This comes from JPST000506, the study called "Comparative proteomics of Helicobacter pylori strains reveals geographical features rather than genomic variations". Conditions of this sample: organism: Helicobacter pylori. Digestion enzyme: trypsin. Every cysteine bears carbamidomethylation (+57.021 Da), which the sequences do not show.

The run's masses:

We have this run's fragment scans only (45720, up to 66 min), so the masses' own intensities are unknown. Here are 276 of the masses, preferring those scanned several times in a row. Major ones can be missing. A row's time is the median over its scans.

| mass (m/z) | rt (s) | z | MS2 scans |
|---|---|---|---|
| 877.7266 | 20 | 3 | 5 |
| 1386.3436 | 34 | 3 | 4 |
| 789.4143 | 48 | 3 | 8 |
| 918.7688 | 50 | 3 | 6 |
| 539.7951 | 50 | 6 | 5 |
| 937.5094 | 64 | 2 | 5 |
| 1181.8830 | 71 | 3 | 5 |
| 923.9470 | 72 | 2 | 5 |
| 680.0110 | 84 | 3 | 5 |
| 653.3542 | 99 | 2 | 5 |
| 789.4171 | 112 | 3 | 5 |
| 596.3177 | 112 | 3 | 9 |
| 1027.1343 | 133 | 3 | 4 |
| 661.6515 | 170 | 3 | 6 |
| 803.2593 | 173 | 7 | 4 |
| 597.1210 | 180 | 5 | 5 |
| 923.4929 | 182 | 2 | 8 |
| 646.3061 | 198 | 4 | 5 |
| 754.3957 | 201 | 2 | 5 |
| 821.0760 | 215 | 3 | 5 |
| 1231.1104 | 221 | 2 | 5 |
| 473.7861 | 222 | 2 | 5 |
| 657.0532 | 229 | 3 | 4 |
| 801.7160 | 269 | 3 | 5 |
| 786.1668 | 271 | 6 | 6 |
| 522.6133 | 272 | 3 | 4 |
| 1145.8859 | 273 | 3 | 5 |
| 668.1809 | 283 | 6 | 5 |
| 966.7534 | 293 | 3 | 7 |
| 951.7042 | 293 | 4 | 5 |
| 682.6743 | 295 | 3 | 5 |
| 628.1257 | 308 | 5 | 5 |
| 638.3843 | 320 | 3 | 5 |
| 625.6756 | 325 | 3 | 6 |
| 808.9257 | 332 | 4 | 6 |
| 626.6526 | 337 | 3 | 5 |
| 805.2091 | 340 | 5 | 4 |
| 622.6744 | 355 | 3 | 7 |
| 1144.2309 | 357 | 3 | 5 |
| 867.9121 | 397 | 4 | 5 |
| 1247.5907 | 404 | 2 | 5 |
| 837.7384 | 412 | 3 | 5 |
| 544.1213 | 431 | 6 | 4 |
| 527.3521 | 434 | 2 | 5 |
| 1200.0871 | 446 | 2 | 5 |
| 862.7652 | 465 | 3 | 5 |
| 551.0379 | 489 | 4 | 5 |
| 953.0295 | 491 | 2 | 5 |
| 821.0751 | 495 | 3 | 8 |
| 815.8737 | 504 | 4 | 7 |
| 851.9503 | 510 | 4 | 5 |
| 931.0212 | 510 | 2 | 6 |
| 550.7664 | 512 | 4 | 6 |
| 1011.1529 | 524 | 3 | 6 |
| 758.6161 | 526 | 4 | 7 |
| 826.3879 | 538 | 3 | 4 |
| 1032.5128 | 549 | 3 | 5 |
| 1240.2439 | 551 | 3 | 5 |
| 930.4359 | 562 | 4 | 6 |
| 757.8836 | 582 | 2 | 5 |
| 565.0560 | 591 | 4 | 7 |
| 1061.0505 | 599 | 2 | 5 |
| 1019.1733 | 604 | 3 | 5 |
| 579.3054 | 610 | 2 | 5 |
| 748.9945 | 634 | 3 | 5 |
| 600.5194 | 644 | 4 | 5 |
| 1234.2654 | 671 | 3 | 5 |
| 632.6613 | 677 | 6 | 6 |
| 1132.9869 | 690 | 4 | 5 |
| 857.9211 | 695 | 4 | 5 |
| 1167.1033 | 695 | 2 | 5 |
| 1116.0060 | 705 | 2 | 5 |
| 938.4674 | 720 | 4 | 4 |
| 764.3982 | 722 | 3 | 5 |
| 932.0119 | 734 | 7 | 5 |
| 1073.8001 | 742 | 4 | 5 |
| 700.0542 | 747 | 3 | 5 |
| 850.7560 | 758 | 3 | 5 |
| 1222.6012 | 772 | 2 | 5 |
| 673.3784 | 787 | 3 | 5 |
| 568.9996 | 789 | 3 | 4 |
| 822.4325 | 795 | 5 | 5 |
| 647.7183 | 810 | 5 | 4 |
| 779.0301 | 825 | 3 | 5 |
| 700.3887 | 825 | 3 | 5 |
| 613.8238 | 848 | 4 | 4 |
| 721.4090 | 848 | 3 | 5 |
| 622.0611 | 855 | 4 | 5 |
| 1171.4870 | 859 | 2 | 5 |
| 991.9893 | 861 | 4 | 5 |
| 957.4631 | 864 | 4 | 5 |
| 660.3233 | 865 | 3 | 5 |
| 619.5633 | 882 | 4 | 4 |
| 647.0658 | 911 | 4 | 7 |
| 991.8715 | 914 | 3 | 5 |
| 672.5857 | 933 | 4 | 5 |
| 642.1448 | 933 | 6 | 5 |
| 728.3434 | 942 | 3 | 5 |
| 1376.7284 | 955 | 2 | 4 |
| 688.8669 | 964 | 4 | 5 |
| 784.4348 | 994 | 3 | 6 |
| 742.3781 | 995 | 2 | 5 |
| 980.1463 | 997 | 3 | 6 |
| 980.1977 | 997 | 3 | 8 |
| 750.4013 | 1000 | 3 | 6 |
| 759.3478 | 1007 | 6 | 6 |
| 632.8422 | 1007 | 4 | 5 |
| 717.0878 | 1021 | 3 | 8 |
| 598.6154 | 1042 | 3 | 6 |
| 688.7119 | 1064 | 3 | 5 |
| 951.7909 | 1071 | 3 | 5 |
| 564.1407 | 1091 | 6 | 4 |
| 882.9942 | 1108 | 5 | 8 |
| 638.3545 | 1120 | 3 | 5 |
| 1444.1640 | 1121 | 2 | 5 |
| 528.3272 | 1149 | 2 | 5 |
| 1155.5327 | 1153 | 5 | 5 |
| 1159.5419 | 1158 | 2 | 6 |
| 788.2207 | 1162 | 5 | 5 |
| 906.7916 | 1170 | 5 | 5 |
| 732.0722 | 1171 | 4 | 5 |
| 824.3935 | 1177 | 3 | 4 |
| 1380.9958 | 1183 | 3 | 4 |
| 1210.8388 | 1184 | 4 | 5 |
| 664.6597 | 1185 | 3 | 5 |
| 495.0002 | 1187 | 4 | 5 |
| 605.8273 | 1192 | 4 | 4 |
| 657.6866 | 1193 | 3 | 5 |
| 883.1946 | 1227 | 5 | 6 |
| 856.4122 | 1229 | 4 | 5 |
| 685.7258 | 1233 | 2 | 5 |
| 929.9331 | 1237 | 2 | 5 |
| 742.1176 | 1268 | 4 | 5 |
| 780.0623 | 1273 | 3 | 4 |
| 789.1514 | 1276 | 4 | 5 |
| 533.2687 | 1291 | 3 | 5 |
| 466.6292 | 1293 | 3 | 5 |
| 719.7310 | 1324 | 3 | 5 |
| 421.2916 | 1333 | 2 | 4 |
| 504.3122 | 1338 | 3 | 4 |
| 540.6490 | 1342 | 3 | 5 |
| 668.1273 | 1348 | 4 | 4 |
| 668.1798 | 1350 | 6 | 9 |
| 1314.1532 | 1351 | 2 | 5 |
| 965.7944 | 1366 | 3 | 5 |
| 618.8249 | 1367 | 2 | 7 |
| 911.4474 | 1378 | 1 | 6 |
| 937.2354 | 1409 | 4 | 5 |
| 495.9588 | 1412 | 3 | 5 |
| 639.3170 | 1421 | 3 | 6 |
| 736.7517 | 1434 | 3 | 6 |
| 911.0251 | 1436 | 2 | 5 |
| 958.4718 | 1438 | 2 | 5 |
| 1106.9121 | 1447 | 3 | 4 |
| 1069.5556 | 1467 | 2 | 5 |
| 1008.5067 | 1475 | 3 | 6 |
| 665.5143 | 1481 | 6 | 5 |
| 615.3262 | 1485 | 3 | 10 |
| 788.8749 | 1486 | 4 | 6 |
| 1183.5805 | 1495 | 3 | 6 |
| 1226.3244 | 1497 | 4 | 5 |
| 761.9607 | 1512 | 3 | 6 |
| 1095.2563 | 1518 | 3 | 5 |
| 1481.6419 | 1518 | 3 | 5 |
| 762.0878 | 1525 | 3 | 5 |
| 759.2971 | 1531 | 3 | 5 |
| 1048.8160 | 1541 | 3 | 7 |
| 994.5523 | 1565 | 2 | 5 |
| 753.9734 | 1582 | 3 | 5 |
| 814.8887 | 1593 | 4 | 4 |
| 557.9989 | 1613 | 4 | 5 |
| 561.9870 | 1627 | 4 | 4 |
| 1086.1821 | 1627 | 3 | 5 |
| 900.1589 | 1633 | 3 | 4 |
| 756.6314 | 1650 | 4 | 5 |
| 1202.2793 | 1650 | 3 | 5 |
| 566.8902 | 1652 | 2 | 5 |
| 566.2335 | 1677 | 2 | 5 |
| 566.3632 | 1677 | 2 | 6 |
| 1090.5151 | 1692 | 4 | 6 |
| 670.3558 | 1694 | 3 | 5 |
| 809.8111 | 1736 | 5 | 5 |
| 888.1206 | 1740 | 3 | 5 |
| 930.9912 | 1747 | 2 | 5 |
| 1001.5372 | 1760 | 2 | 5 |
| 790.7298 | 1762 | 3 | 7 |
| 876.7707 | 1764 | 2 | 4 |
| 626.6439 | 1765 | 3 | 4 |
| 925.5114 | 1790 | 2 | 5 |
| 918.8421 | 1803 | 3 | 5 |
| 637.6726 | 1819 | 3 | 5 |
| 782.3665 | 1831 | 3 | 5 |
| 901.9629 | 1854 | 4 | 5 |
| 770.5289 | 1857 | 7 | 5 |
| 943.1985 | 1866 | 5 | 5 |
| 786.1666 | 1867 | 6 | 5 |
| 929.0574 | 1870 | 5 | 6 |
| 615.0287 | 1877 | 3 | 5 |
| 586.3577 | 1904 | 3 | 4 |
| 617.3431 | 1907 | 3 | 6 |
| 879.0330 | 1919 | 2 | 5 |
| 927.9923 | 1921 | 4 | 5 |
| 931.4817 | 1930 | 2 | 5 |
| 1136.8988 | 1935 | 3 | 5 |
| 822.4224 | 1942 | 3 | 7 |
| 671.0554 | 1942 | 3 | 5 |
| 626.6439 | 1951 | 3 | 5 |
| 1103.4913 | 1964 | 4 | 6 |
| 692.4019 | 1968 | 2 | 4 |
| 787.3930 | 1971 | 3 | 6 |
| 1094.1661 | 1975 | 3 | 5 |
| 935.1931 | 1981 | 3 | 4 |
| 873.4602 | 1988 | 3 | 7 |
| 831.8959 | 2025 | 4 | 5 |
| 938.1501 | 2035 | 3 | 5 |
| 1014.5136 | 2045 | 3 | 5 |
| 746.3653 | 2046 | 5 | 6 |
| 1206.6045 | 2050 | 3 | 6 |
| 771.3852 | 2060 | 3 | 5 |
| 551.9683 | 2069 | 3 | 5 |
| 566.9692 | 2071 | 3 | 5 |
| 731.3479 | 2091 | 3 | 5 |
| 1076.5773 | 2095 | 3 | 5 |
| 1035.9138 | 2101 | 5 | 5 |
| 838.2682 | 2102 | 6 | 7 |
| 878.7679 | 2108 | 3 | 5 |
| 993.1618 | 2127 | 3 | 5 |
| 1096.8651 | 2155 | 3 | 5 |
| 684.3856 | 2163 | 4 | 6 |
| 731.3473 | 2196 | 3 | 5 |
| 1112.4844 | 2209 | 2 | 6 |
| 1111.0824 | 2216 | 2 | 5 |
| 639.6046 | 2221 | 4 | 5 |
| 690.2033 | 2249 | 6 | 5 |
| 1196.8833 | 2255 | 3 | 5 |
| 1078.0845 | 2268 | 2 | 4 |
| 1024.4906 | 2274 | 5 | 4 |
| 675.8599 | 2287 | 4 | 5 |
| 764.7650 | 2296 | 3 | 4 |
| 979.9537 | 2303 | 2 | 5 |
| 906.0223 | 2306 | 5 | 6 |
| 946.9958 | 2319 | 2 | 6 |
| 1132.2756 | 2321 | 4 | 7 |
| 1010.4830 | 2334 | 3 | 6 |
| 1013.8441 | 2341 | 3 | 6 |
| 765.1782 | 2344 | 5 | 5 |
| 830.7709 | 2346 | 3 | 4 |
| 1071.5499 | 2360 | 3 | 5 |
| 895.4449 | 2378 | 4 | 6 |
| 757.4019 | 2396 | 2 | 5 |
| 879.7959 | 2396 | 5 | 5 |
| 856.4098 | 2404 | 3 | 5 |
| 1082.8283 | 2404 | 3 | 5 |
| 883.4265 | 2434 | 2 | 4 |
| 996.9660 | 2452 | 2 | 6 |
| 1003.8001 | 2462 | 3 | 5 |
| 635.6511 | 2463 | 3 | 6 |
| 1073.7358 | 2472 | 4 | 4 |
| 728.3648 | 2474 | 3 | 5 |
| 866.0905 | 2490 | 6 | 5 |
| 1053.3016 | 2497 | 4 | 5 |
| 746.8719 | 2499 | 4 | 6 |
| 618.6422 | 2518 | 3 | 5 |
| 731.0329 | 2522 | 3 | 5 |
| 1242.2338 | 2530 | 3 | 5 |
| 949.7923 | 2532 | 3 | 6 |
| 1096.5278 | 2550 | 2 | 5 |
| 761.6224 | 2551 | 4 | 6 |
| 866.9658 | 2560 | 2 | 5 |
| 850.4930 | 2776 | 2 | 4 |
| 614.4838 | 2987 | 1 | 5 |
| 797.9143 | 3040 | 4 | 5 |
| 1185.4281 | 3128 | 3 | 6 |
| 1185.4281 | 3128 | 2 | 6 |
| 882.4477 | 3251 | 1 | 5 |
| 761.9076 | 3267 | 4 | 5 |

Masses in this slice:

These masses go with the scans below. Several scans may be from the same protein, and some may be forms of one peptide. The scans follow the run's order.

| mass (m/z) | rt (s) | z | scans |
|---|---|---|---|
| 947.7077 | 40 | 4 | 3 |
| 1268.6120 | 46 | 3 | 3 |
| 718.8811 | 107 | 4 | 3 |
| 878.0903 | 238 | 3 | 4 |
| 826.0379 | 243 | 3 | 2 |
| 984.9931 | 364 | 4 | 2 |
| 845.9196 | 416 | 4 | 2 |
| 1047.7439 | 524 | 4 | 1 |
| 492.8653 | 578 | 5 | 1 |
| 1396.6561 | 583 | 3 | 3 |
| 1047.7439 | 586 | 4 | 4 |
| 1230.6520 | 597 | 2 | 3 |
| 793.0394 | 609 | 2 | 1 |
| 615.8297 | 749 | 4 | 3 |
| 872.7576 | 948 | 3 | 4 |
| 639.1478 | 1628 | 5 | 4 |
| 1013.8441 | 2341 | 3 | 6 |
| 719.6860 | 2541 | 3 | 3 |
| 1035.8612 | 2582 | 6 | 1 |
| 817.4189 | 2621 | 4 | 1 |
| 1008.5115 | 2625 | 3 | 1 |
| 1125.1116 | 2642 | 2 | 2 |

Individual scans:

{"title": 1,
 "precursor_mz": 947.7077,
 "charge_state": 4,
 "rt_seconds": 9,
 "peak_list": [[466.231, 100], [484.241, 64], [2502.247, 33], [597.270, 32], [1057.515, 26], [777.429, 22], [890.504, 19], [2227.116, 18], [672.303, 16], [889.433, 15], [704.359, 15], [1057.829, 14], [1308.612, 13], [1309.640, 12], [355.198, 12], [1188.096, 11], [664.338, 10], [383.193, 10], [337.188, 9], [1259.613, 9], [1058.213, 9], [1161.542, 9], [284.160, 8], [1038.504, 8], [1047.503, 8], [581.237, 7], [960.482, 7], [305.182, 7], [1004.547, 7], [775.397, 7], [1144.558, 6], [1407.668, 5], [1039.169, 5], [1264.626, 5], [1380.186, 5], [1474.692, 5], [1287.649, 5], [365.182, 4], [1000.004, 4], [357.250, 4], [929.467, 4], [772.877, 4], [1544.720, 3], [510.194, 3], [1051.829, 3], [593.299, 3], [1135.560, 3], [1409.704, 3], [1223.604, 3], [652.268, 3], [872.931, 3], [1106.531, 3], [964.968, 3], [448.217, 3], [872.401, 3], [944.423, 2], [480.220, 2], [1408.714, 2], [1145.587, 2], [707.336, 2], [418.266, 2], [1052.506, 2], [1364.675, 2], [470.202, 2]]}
Interpreted peaks: 305.182 = y3; 418.266 = y4; 704.359 = y7; 775.397 = y8; 889.433 = y9; 960.482 = y10; 1047.503 = y11; 1161.542 = y12; 1308.612 = y13; 1407.668 = y14; 1544.720 = y15; 772.877 = y15²⁺; 1000.004 = y20²⁺; 1057.515 = y21²⁺; 2227.116 = y22; 2502.247 = y25; 1038.504 = y33³⁺; 872.401 = y9-NH3; 448.217 = internal-VFNS; 470.202 = internal-PSGNGG
Shortlist: {"QASVTMGPSGNGGAAGAFLDAALAQHVFNSANAGNDLSAK": "90%"}

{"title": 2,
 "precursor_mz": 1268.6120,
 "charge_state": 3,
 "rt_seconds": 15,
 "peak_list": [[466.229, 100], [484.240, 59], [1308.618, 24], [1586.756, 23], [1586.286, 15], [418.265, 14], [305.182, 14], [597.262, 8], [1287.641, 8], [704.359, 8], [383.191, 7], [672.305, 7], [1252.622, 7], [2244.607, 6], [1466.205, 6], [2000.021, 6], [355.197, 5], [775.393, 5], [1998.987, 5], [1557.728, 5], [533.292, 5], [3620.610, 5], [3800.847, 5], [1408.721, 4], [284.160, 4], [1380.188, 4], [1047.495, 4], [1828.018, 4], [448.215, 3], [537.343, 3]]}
Relative to scan 1, the neutral mass is about 16.01 Da heavier. The peaks in common include scan 1's y3, y4, y7, y8, y11 and y13.
Interpreted peaks: 305.182 = y3; 418.265 = y4; 533.292 = y5; 704.359 = y7; 775.393 = y8; 1047.495 = y11; 1308.618 = y13; 1998.987 = y20; 448.215 = internal-VFNS
Shortlist: {"QASVTM[Oxidation]GPSGNGGAAGAFLDAALAQHVFNSANAGNDLSAK": "60%"}

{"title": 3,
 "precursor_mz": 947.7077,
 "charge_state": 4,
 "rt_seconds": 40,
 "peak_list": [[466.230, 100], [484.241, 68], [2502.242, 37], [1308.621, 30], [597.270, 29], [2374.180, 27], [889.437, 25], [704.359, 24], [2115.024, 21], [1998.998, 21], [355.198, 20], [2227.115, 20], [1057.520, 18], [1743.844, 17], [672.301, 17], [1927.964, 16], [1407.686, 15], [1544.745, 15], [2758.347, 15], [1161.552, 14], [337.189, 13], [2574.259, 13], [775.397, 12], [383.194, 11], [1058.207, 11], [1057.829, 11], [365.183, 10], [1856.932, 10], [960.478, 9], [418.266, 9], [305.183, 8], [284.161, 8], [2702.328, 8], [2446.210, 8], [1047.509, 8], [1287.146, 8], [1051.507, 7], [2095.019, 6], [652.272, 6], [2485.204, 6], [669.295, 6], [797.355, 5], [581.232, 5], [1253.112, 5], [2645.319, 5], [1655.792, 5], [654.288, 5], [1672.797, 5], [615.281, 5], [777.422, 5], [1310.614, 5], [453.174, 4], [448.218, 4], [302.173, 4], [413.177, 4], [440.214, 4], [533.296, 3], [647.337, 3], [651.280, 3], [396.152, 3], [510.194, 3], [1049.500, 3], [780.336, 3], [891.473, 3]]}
Same precursor as scan 1. Shared peaks include scan 1's y11, y12, y13, y14, y15, y21²⁺, y22 and y25.
Interpreted peaks: 305.183 = y3; 418.266 = y4; 533.296 = y5; 647.337 = y6; 704.359 = y7; 775.397 = y8; 889.437 = y9; 960.478 = y10; 1047.509 = y11; 1161.552 = y12; 1308.621 = y13; 1407.686 = y14; 1544.745 = y15; 1672.797 = y16; 1743.844 = y17; 1856.932 = y18; 1927.964 = y19; 1998.998 = y20; 1057.520 = y21²⁺; 2227.115 = y22; 2374.180 = y23; 2502.242 = y25; 1287.146 = y26²⁺; 2758.347 = y29; 1655.792 = y16-NH3; 2485.204 = y25-NH3; 413.177 = internal-PSGNG; 448.218 = internal-VFNS
Shortlist: {"QASVTMGPSGNGGAAGAFLDAALAQHVFNSANAGNDLSAK": "99%"}

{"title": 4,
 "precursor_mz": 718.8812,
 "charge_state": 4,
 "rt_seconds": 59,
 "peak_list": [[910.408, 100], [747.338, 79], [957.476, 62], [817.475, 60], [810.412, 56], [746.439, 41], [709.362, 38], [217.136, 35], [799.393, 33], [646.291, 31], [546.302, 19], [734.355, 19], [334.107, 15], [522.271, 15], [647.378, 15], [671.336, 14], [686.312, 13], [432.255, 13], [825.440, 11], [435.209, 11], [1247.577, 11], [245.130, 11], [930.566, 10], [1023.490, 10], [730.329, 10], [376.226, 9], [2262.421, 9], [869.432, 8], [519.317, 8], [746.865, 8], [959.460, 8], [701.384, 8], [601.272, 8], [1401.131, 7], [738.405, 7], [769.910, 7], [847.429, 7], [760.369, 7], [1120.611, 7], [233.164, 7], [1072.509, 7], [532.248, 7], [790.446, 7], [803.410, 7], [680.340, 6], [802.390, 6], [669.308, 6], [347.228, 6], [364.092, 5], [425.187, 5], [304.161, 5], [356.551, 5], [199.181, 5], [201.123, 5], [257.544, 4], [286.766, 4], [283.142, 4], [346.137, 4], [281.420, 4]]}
Interpreted peaks: 304.161 = y2; 532.248 = y4; 646.291 = y5; 747.338 = y6; 910.408 = y7; 1023.490 = y8; 245.130 = b2; 217.136 = a2; 283.142 = internal-ANP
Shortlist: {"MLSEFLLANPHVLLISAIYTNNNER": "90%"}

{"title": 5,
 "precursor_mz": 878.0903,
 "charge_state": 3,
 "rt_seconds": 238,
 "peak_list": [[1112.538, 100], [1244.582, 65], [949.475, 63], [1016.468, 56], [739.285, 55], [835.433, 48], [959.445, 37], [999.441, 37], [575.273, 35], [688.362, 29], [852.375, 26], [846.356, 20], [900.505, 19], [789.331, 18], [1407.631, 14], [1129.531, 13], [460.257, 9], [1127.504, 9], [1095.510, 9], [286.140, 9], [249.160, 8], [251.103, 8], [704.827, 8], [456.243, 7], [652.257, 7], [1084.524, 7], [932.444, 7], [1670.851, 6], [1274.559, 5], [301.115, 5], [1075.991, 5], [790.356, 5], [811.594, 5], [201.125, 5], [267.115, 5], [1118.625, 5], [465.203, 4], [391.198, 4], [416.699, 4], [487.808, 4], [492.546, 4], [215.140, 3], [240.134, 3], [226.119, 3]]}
Interpreted peaks: 460.257 = y4; 575.273 = y5; 688.362 = y6; 835.433 = y7; 949.475 = y8; 1112.538 = y9; 789.331 = b6; 846.356 = b7; 959.445 = b8; 1016.468 = b9; 1129.531 = b10; 1244.582 = b11; 1407.631 = b12; 932.444 = y8-NH3; 1095.510 = y9-NH3; 999.441 = b9-NH3; 286.140 = internal-GID; 301.115 = internal-DNA; 391.198 = internal-LYN
Shortlist: {"M[Oxidation]NNHLYGLGIDYLYNFIDNAQK": "99%"}

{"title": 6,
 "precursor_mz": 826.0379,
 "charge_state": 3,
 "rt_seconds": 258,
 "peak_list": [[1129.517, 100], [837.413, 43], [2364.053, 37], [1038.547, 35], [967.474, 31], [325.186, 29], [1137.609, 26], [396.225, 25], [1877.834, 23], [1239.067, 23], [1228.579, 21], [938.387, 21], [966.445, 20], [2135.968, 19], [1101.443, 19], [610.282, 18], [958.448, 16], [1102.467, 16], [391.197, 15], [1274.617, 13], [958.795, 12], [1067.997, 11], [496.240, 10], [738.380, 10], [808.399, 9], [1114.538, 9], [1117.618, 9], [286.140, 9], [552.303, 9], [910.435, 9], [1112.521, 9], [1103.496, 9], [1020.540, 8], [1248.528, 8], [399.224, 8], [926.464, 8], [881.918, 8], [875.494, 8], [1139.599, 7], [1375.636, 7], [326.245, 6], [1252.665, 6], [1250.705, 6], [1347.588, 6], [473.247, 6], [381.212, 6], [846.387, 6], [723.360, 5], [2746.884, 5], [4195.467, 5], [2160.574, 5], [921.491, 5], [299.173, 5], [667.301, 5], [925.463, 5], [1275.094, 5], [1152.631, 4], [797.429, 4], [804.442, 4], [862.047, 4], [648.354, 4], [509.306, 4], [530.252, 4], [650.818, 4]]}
Interpreted peaks: 381.212 = y3; 496.240 = y4; 610.282 = y5; 723.360 = y6; 837.413 = y7; 966.445 = y8; 1129.517 = y9; 1228.579 = y10; 1375.636 = y11; 299.173 = b3; 938.387 = b8; 1101.443 = b9; 1248.528 = b10; 1347.588 = b11
Shortlist: {"IQGFDDDFYFVYENLNDAYK": "99%"}

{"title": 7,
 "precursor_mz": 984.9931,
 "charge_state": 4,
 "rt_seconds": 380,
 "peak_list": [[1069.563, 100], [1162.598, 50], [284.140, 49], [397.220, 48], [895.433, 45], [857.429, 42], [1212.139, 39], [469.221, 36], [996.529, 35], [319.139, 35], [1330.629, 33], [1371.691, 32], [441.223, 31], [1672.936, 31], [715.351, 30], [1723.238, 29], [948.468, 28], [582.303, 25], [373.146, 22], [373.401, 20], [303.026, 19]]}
Interpreted peaks: 1672.936 = y14; 1069.563 = y18²⁺; 469.221 = b4; 582.303 = b5; 441.223 = a4; 319.139 = internal-GNF; 715.351 = internal-PWLGNF
Shortlist: {"ANPWLGNFAAGNSSQVNAFNGFITKIGYKQFFGENK": "60%"}

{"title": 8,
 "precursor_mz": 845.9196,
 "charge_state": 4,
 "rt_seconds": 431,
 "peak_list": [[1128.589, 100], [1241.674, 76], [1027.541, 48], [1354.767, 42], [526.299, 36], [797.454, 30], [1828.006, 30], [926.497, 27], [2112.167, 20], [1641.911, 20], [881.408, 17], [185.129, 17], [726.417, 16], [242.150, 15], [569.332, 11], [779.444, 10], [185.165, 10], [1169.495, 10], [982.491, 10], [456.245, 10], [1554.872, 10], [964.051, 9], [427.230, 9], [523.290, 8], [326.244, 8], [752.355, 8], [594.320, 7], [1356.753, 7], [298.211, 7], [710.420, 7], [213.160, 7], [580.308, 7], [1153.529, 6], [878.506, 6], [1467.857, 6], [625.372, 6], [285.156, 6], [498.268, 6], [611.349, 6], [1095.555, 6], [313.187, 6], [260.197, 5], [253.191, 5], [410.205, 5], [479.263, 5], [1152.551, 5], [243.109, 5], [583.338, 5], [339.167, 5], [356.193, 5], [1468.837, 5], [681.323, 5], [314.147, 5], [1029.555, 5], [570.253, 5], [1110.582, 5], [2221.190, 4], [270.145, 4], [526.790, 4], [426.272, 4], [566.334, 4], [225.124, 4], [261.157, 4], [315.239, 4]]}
Interpreted peaks: 261.157 = y2; 479.263 = y4; 681.323 = y6; 213.160 = b2; 326.244 = b3; 185.165 = a2
Shortlist: {"VILVAPTAGAGDLQTDWEDFLGTLESSDFANK": "60%"}
Likely also present: IALQNAVSVSSLLLTTEATVHEIK, 3+, precursor 846.48. Ions: 185.129 = b2; 260.197 = y2; 298.211 = b3; 426.272 = b4; 526.299 = y4; 611.349 = b6; 625.372 = y5; 710.420 = b7; 726.417 = y6; 797.454 = b8; 926.497 = y8; 1027.541 = y9; 1128.589 = y10; 1241.674 = y11; 1354.767 = y12; 1554.872 = y14; 1641.911 = y15; 1828.006 = y17; 2112.167 = y20

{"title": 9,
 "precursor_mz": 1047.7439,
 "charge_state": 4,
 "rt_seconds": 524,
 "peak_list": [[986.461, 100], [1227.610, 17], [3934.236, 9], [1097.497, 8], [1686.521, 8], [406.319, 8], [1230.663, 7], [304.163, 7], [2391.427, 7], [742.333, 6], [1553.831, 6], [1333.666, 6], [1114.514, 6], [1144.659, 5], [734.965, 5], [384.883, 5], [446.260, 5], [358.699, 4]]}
Interpreted peaks: 742.333 = y6; 986.461 = y8; 1114.514 = y9; 1227.610 = y10; 1097.497 = y9-NH3
Shortlist: {"AVEYYNQNEAGTLSYHSLSGNTETFLAIQPFDFFEGK": "60%"}

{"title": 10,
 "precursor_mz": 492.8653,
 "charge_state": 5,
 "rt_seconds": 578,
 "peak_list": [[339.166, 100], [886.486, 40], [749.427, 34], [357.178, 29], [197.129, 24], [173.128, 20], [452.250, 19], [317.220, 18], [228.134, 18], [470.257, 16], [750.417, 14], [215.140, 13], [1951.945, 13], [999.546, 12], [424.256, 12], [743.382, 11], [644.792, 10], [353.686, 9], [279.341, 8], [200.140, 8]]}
Interpreted peaks: 317.220 = y3; 749.427 = y7; 886.486 = y8; 999.546 = y9; 750.417 = y13²⁺; 357.178 = b3; 470.257 = b4; 339.166 = b3-H2O; 452.250 = b4-H2O; 743.382 = b6-H2O; 215.140 = a2; 200.140 = internal-IN-CO; 228.134 = internal-IN
Shortlist: {"EINLYQSLLNLCLHEGFVGIK": "90%"}

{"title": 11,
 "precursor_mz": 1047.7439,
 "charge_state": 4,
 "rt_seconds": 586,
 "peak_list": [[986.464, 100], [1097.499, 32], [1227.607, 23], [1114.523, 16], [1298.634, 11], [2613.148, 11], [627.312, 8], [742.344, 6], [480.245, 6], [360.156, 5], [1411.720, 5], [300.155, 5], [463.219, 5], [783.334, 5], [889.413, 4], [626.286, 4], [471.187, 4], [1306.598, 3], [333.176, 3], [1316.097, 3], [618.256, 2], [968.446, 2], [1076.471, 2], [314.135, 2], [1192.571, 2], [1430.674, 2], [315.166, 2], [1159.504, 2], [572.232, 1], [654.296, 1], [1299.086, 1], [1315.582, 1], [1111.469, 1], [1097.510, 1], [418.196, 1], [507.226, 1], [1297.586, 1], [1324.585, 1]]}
Interpreted peaks: 333.176 = y3; 480.245 = y4; 627.312 = y5; 742.344 = y6; 889.413 = y7; 986.464 = y8; 1114.523 = y9; 1227.607 = y10; 1298.634 = y11; 1411.720 = y12; 300.155 = b3; 463.219 = b4; 626.286 = b5; 1111.469 = b9; 1315.582 = b24²⁺; 315.166 = y3-H2O; 968.446 = y8-H2O; 1097.499 = y9-NH3; 2613.148 = b24-NH3; 1306.598 = b24-H2O²⁺; 360.156 = internal-PFD; 507.226 = internal-PFDF; 654.296 = internal-PFDFF; 783.334 = internal-PFDFFE
Shortlist: {"AVEYYNQNEAGTLSYHSLSGNTETFLAIQPFDFFEGK": "90%"}

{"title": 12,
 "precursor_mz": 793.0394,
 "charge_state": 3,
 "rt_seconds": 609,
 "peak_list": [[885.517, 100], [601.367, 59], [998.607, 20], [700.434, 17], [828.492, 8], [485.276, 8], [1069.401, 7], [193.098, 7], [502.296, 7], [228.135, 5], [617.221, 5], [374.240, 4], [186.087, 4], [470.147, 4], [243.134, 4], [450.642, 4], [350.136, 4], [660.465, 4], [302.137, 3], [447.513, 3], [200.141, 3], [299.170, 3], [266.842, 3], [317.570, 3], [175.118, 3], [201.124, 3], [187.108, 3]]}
Interpreted peaks: 374.240 = y3; 502.296 = y4; 601.367 = y5; 700.434 = y6; 828.492 = y7; 885.517 = y8; 998.607 = y9; 485.276 = y4-NH3; 470.147 = b5-H2O; 617.221 = b6-H2O; 1069.401 = b10-H2O; 186.087 = internal-GQ; 200.141 = internal-QV-CO; 228.135 = internal-QV; 243.134 = internal-EL; 299.170 = internal-LGQ; 350.136 = internal-GYE
Shortlist: {"EEDGGFM[Oxidation]TFGYELGQVVQQVK": "90%"}

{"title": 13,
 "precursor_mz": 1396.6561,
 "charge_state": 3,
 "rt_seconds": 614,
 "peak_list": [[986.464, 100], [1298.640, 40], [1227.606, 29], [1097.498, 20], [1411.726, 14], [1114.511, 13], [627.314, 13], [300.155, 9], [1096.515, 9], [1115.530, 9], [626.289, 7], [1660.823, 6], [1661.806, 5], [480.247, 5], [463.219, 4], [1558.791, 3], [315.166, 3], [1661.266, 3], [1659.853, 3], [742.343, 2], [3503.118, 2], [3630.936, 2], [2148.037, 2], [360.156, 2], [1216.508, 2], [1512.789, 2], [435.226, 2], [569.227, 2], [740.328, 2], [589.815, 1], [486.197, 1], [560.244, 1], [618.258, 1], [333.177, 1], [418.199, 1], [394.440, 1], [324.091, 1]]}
Same neutral mass as scan 11, in a different charge state and at about the same time. Recurring here: scan 11's y4, y5, y6, y8, y9, y10, y11 and y12.
Interpreted peaks: 333.177 = y3; 480.247 = y4; 627.314 = y5; 742.343 = y6; 986.464 = y8; 1114.511 = y9; 1227.606 = y10; 1298.640 = y11; 1411.726 = y12; 1558.791 = y13; 1659.853 = y14; 2148.037 = y19; 300.155 = b3; 463.219 = b4; 626.289 = b5; 740.328 = b6; 315.166 = y3-H2O; 1096.515 = y9-H2O; 1097.498 = y9-NH3; 435.226 = a4; 360.156 = internal-PFD; 486.197 = internal-NQNE
Shortlist: {"AVEYYNQNEAGTLSYHSLSGNTETFLAIQPFDFFEGK": "90%"}

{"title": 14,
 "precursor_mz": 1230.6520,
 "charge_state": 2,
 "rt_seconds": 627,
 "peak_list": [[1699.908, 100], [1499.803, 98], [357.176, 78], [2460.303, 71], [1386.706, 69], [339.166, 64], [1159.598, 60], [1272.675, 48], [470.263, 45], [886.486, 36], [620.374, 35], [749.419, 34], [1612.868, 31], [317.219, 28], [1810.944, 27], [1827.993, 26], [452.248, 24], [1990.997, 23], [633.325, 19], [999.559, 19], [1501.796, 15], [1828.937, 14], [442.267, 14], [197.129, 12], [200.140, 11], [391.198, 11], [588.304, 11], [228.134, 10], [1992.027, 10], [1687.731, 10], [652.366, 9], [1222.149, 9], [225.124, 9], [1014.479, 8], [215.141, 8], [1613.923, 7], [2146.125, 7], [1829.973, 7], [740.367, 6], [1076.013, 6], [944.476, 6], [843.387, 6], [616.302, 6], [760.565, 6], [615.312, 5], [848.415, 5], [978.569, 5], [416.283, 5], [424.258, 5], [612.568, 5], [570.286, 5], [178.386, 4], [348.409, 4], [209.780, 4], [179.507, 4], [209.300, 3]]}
The same neutral mass as scan 10, in a different charge state. The peaks in common include scan 10's b3, b4, y3, y7, y8 and y9.
Interpreted peaks: 317.219 = y3; 416.283 = y4; 620.374 = y6; 749.419 = y7; 886.486 = y8; 999.559 = y9; 1159.598 = y10; 1272.675 = y11; 1386.706 = y12; 1499.803 = y13; 1612.868 = y14; 1699.908 = y15; 1827.993 = y16; 357.176 = b3; 470.263 = b4; 633.325 = b5; 848.415 = b7; 1810.944 = y16-NH3; 225.124 = b2-H2O; 339.166 = b3-H2O; 452.248 = b4-H2O; 615.312 = b5-H2O; 616.302 = b5-NH3; 944.476 = b8-NH3; 1014.479 = b17-NH3²⁺; 215.141 = a2; 442.267 = a4; 1222.149 = precursor-NH3²⁺; 2460.303 = precursor; 200.140 = internal-IN-CO; 228.134 = internal-IN; 391.198 = internal-NLY
Shortlist: {"EINLYQSLLNLCLHEGFVGIK": "99%"}

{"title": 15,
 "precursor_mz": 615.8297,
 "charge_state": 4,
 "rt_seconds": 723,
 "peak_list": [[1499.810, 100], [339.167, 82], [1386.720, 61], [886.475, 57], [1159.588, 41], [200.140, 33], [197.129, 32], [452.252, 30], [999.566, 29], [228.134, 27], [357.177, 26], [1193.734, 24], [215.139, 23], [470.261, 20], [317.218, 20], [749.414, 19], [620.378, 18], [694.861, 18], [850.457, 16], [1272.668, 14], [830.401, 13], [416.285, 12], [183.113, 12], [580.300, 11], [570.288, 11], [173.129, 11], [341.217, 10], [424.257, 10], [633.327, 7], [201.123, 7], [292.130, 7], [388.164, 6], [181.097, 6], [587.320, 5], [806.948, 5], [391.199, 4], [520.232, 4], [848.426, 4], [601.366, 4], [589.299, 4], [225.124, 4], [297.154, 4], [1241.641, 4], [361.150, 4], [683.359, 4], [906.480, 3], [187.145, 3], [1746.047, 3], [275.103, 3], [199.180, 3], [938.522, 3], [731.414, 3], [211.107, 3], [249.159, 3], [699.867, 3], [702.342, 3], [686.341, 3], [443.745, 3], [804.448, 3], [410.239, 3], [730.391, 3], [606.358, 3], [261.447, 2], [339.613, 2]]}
Same neutral mass as scan 14, in a different charge state, but 2 min later. The peaks in common include that scan's y6, y7, y8, y9, y10, y11, y12 and y13.
Interpreted peaks: 317.218 = y3; 416.285 = y4; 620.378 = y6; 749.414 = y7; 886.475 = y8; 443.745 = y8²⁺; 999.566 = y9; 1159.588 = y10; 580.300 = y10²⁺; 1272.668 = y11; 1386.720 = y12; 1499.810 = y13; 806.948 = y14²⁺; 850.457 = y15²⁺; 357.177 = b3; 470.261 = b4; 633.327 = b5; 848.426 = b7; 731.414 = y7-H2O; 225.124 = b2-H2O; 339.167 = b3-H2O; 452.252 = b4-H2O; 830.401 = b7-H2O; 215.139 = a2; 173.129 = internal-SL-CO; 183.113 = internal-SL-H2O; 200.140 = internal-IN-CO; 201.123 = internal-SL; 228.134 = internal-IN; 292.130 = internal-YQ; 341.217 = internal-INL; 388.164 = internal-NLC; 391.199 = internal-NLY
Shortlist: {"EINLYQSLLNLCLHEGFVGIK": "99%"}

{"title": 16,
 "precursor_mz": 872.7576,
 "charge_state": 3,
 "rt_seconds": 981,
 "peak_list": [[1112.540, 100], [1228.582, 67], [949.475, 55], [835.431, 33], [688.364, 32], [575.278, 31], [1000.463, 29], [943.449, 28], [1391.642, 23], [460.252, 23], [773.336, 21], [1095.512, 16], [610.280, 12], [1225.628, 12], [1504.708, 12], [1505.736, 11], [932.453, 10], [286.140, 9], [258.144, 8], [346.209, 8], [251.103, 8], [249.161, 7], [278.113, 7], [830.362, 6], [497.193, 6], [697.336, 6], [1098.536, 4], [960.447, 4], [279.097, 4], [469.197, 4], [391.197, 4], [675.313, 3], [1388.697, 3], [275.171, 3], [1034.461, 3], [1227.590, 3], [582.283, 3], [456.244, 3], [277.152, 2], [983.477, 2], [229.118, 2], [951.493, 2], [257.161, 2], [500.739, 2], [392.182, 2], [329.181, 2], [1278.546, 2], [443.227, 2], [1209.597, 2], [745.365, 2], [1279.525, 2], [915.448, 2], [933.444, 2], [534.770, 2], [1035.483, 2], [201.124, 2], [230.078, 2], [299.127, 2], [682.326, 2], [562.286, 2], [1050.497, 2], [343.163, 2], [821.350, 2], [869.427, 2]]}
Compared with scan 5, the neutral mass is about 16.00 Da lighter. Recurring here: that scan's y4, y5, y6, y7, y8 and y9. Shifted by that mass: scan 5's b6 to 773.336, b7 to 830.362, b8 to 943.449, b9 to 1000.463, b11 to 1228.582.
Interpreted peaks: 275.171 = y2; 346.209 = y3; 460.252 = y4; 575.278 = y5; 688.364 = y6; 835.431 = y7; 949.475 = y8; 1112.540 = y9; 1225.628 = y10; 1388.697 = y11; 497.193 = b4; 610.280 = b5; 773.336 = b6; 830.362 = b7; 943.449 = b8; 1000.463 = b9; 500.739 = b9²⁺; 1228.582 = b11; 1391.642 = b12; 1504.708 = b13; 257.161 = y2-H2O; 258.144 = y2-NH3; 329.181 = y3-NH3; 443.227 = y4-NH3; 932.453 = y8-NH3; 1095.512 = y9-NH3; 469.197 = a4; 582.283 = a5; 915.448 = a8; 201.124 = internal-ID-CO; 229.118 = internal-ID; 230.078 = internal-DN; 251.103 = internal-DY-CO; 278.113 = internal-YN; 279.097 = internal-DY; 286.140 = internal-GID; 343.163 = internal-IDN; 391.197 = internal-LYN; 392.182 = internal-IDY
Shortlist: {"MNNHLYGLGIDYLYNFIDNAQK": "99%"}

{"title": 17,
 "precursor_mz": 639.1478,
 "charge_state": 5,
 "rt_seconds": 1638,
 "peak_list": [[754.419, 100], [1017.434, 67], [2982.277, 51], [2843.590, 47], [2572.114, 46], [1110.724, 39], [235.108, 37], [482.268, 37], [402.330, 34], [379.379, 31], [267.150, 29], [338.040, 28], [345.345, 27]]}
Interpreted peaks: 482.268 = y4; 754.419 = y7; 235.108 = b2
Shortlist: {"SFGQLLSPKAWIDQMKAYFLISGKPHTK": "60%"}

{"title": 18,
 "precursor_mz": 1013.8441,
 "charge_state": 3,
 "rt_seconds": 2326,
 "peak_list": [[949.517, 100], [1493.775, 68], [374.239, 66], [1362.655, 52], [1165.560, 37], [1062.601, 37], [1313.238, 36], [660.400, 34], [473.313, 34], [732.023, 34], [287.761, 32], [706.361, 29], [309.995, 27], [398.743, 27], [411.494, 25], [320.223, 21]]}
Interpreted peaks: 374.239 = y3; 473.313 = y4; 949.517 = y8; 1062.601 = y9; 1493.775 = y13; 1362.655 = b13
Shortlist: {"NNHFSM[Oxidation]GLFGGIALAGTSWLNSQFVNLK": "60%"}

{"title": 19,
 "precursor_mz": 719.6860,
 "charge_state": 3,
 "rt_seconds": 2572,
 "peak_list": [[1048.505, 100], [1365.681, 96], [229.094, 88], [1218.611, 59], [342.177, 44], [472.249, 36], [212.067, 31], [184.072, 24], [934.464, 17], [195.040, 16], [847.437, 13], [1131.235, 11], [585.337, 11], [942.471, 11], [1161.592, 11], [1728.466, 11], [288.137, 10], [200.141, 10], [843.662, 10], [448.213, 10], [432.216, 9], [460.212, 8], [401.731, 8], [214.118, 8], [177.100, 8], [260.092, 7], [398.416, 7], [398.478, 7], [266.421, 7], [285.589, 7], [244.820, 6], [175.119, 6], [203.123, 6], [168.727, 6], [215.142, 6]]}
Interpreted peaks: 472.249 = y4; 585.337 = y5; 847.437 = y7; 934.464 = y8; 1048.505 = y9; 1161.592 = y10; 1218.611 = y11; 1365.681 = y12; 229.094 = b2; 342.177 = b3; 177.100 = y3-H2O²⁺; 212.067 = b2-NH3; 288.137 = internal-GMV
Shortlist: {"NNLYGMVFGLNSFDITSHK": "99%"}

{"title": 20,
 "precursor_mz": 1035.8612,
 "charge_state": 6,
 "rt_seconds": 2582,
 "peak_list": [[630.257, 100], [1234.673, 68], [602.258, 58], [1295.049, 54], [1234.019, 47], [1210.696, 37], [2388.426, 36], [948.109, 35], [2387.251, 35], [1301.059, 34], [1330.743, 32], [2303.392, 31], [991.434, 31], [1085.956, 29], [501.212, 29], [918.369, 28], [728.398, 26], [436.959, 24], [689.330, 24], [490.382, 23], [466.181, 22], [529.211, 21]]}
Interpreted peaks: no ion series assigned
Shortlist: unidentified

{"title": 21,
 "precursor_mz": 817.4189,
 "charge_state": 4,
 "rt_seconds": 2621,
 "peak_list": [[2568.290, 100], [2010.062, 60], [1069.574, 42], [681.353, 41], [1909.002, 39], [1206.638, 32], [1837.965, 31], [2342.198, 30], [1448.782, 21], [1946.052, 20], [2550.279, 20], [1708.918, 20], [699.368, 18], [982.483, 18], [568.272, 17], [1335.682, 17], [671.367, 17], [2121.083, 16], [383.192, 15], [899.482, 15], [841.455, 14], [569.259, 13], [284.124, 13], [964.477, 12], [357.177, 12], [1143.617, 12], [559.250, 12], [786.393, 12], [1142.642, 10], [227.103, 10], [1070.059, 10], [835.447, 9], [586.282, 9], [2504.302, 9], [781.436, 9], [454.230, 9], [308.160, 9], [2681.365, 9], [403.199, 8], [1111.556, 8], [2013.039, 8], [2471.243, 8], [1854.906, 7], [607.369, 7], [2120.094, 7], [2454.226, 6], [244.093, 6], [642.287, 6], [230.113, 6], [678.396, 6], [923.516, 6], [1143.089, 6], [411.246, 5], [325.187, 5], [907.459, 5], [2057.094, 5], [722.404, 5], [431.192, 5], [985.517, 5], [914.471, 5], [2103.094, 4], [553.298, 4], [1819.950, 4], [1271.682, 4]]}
Interpreted peaks: 411.246 = y3; 671.367 = y5; 786.393 = y6; 899.482 = y7; 1069.574 = y9; 1206.638 = y10; 1335.682 = y11; 1448.782 = y12; 781.436 = y13²⁺; 1708.918 = y14; 1837.965 = y15; 1909.002 = y16; 2010.062 = y17; 1143.089 = y19²⁺; 2342.198 = y20; 2471.243 = y21; 2568.290 = y22; 2681.365 = y23; 230.113 = b2; 586.282 = b6; 699.368 = b7; 982.483 = b10; 607.369 = y5-CH4SO; 1142.642 = y10-CH4SO; 1271.682 = y11-CH4SO; 1819.950 = y15-H2O; 1946.052 = y17-CH4SO; 2120.094 = y18-H2O; 2121.083 = y18-NH3; 2454.226 = y21-NH3; 2504.302 = y22-CH4SO; 2550.279 = y22-H2O; 325.187 = b3-H2O; 383.192 = b4-NH3; 454.230 = b5-NH3; 568.272 = b6-H2O; 569.259 = b6-NH3; 681.353 = b7-H2O; 907.459 = b9-H2O; 964.477 = b10-H2O; 227.103 = internal-PE; 244.093 = internal-GAD; 284.124 = internal-PEG; 357.177 = internal-IGAD; 431.192 = internal-PEGF; 559.250 = internal-PEGFQ
Shortlist: {"QTIGADLPEGFQTAEFLLEHGLIDM[Oxidation]IVHR": "99%"}

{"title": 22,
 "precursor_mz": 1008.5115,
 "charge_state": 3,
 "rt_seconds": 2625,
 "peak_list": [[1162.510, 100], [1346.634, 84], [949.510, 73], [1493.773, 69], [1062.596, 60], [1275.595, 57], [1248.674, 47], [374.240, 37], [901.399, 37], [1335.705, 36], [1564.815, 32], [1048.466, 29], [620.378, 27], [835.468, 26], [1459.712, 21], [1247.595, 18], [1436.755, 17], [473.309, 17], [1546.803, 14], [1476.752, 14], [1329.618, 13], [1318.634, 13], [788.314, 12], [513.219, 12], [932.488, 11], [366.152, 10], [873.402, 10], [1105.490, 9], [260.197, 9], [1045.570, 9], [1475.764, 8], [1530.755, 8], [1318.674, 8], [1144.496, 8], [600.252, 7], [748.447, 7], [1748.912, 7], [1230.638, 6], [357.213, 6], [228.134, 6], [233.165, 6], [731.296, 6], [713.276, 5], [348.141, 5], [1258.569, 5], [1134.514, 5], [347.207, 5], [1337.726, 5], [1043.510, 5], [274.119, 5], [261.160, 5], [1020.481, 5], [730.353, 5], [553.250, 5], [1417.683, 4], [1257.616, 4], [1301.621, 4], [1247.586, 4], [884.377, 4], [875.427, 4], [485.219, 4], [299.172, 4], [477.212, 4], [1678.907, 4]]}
Interpreted peaks: 260.197 = y2; 374.240 = y3; 473.309 = y4; 620.378 = y5; 835.468 = y7; 949.510 = y8; 1062.596 = y9; 1248.674 = y10; 1335.705 = y11; 1436.755 = y12; 1493.773 = y13; 1564.815 = y14; 366.152 = b3; 513.219 = b4; 600.252 = b5; 731.296 = b6; 788.314 = b7; 901.399 = b8; 1048.466 = b9; 1105.490 = b10; 553.250 = b10²⁺; 1162.510 = b11; 1275.595 = b12; 1346.634 = b13; 1459.712 = b14; 1530.755 = b15; 357.213 = y3-NH3; 932.488 = y8-NH3; 1045.570 = y9-NH3; 1318.674 = y11-NH3; 1475.764 = y13-H2O; 1476.752 = y13-NH3; 1546.803 = y14-H2O; 348.141 = b3-H2O; 713.276 = b6-H2O; 884.377 = b8-NH3; 1144.496 = b11-H2O; 1258.569 = b12-NH3; 873.402 = a8; 1134.514 = a11; 1247.595 = a12; 1318.634 = a13; 228.134 = internal-LN; 233.165 = internal-LF-CO; 261.160 = internal-LF; 274.119 = internal-SW; 299.172 = internal-GGIA; 477.212 = internal-NSQF
Shortlist: {"NNHFSMGLFGGIALAGTSWLNSQFVNLK": "99%"}

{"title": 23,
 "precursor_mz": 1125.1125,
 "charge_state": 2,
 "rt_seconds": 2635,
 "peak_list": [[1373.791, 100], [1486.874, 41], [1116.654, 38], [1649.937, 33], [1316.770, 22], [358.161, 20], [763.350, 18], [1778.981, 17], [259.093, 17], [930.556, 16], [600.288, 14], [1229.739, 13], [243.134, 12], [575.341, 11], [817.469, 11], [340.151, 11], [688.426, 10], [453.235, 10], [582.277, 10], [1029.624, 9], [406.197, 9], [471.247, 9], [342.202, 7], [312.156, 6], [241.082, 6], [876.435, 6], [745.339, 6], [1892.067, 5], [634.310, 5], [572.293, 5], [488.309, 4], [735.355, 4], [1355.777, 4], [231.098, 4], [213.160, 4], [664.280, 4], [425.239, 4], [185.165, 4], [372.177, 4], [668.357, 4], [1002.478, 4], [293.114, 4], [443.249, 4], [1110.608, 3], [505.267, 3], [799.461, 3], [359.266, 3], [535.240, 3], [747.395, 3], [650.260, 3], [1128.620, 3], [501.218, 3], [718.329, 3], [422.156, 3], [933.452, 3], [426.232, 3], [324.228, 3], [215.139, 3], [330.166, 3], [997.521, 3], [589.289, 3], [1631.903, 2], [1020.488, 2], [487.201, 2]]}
Interpreted peaks: 359.266 = y3; 488.309 = y4; 575.341 = y5; 688.426 = y6; 817.469 = y7; 930.556 = y8; 1029.624 = y9; 1116.654 = y10; 1229.739 = y11; 1316.770 = y12; 1373.791 = y13; 1486.874 = y14; 1649.937 = y15; 1778.981 = y16; 1892.067 = y17; 259.093 = b2; 358.161 = b3; 471.247 = b4; 600.288 = b5; 763.350 = b6; 876.435 = b7; 933.452 = b8; 1020.488 = b9; 799.461 = y7-H2O; 1355.777 = y13-H2O; 241.082 = b2-H2O; 340.151 = b3-H2O; 453.235 = b4-H2O; 582.277 = b5-H2O; 745.339 = b6-H2O; 1002.478 = b9-H2O; 231.098 = a2; 330.166 = a3; 443.249 = a4; 572.293 = a5; 735.355 = a6; 185.165 = internal-VL-CO; 213.160 = internal-VL; 215.139 = internal-LE-CO; 243.134 = internal-LE; 293.114 = internal-EY; 342.202 = internal-EVL; 406.197 = internal-LEY; 505.267 = internal-VLEY
Shortlist: {"EEVLEYIGSLSVLELSELVK": "99%"}

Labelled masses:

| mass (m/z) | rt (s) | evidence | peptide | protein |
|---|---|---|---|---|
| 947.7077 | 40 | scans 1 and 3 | QASVTMGPSGNGGAAGAFLDAALAQHVFNSANAGNDLSAK | a variant or close relative of alpB |
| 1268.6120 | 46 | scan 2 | QASVTM[Oxidation]GPSGNGGAAGAFLDAALAQHVFNSANAGNDLSAK (uncertain) | a variant or close relative of alpB, if the peptide is right |
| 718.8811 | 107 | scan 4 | MLSEFLLANPHVLLISAIYTNNNER | Methyl-accepting chemotaxis protein (A0A7K1NZ06) |
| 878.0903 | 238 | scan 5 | M[Oxidation]NNHLYGLGIDYLYNFIDNAQK | Outer membrane beta-barrel protein (A0A3N5CJW6) |
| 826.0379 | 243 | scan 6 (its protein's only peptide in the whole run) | IQGFDDDFYFVYENLNDAYK | Cytosine-specific methyltransferase (A0A1Q9J9J9) (rests on one peptide) |
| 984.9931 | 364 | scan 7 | ANPWLGNFAAGNSSQVNAFNGFITKIGYKQFFGENK (uncertain) | alpB, if the peptide is right |
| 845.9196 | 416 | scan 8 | VILVAPTAGAGDLQTDWEDFLGTLESSDFANK (uncertain) | a variant or close relative of Flavodoxin (A0A086RPY4), if the peptide is right |
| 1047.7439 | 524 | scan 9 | AVEYYNQNEAGTLSYHSLSGNTETFLAIQPFDFFEGK (uncertain) | Methyl-accepting chemotaxis protein (A0A7K1NZ06), if the peptide is right |
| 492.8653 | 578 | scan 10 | EINLYQSLLNLCLHEGFVGIK | a variant or close relative of Hemolysin (A0AB36KBG7) |
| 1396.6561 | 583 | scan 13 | AVEYYNQNEAGTLSYHSLSGNTETFLAIQPFDFFEGK | Methyl-accepting chemotaxis protein (A0A7K1NZ06) |
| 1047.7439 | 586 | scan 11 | AVEYYNQNEAGTLSYHSLSGNTETFLAIQPFDFFEGK | Methyl-accepting chemotaxis protein (A0A7K1NZ06) |
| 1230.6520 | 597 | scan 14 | EINLYQSLLNLCLHEGFVGIK | a variant or close relative of Hemolysin (A0AB36KBG7) |
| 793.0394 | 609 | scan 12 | EEDGGFM[Oxidation]TFGYELGQVVQQVK | alpB |
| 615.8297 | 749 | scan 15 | EINLYQSLLNLCLHEGFVGIK | a variant or close relative of Hemolysin (A0AB36KBG7) |
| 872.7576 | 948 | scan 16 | MNNHLYGLGIDYLYNFIDNAQK | Outer membrane beta-barrel protein (A0A3N5CJW6) |
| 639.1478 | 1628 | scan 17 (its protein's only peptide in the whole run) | SFGQLLSPKAWIDQMKAYFLISGKPHTK (uncertain) | cybH, if the peptide is right (rests on one peptide) |
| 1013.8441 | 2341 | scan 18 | NNHFSM[Oxidation]GLFGGIALAGTSWLNSQFVNLK (uncertain) | hopQ, if the peptide is right |
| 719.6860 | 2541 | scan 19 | NNLYGMVFGLNSFDITSHK | Hemolysin (A0AB36KBG7) |
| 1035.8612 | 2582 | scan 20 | no label | - |
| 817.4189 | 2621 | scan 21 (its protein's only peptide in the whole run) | QTIGADLPEGFQTAEFLLEHGLIDM[Oxidation]IVHR | accD (rests on one peptide) |
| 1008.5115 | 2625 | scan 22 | NNHFSMGLFGGIALAGTSWLNSQFVNLK | hopQ |
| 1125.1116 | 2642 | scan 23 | EEVLEYIGSLSVLELSELVK | rplL |

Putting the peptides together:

- Scans 1, 3 and 12: 2 peptides of Hop family adhesin AlpB (alpB, A0AAE7DVB1) or of its close relatives. Scans 2 and 7 may belong here too.
- Scans 4, 11 and 13: 2 peptides of Methyl-accepting chemotaxis protein (F7218_01955, A0A7K1NZ06). These scans cover residues 89-113 and 235-271 of its 673 residues. Scan 9 may belong here too.
- Scans 10, 14, 15 and 19: 2 peptides of Hemolysin (B0X41_04830, A0AB36KBG7) or of its close relatives.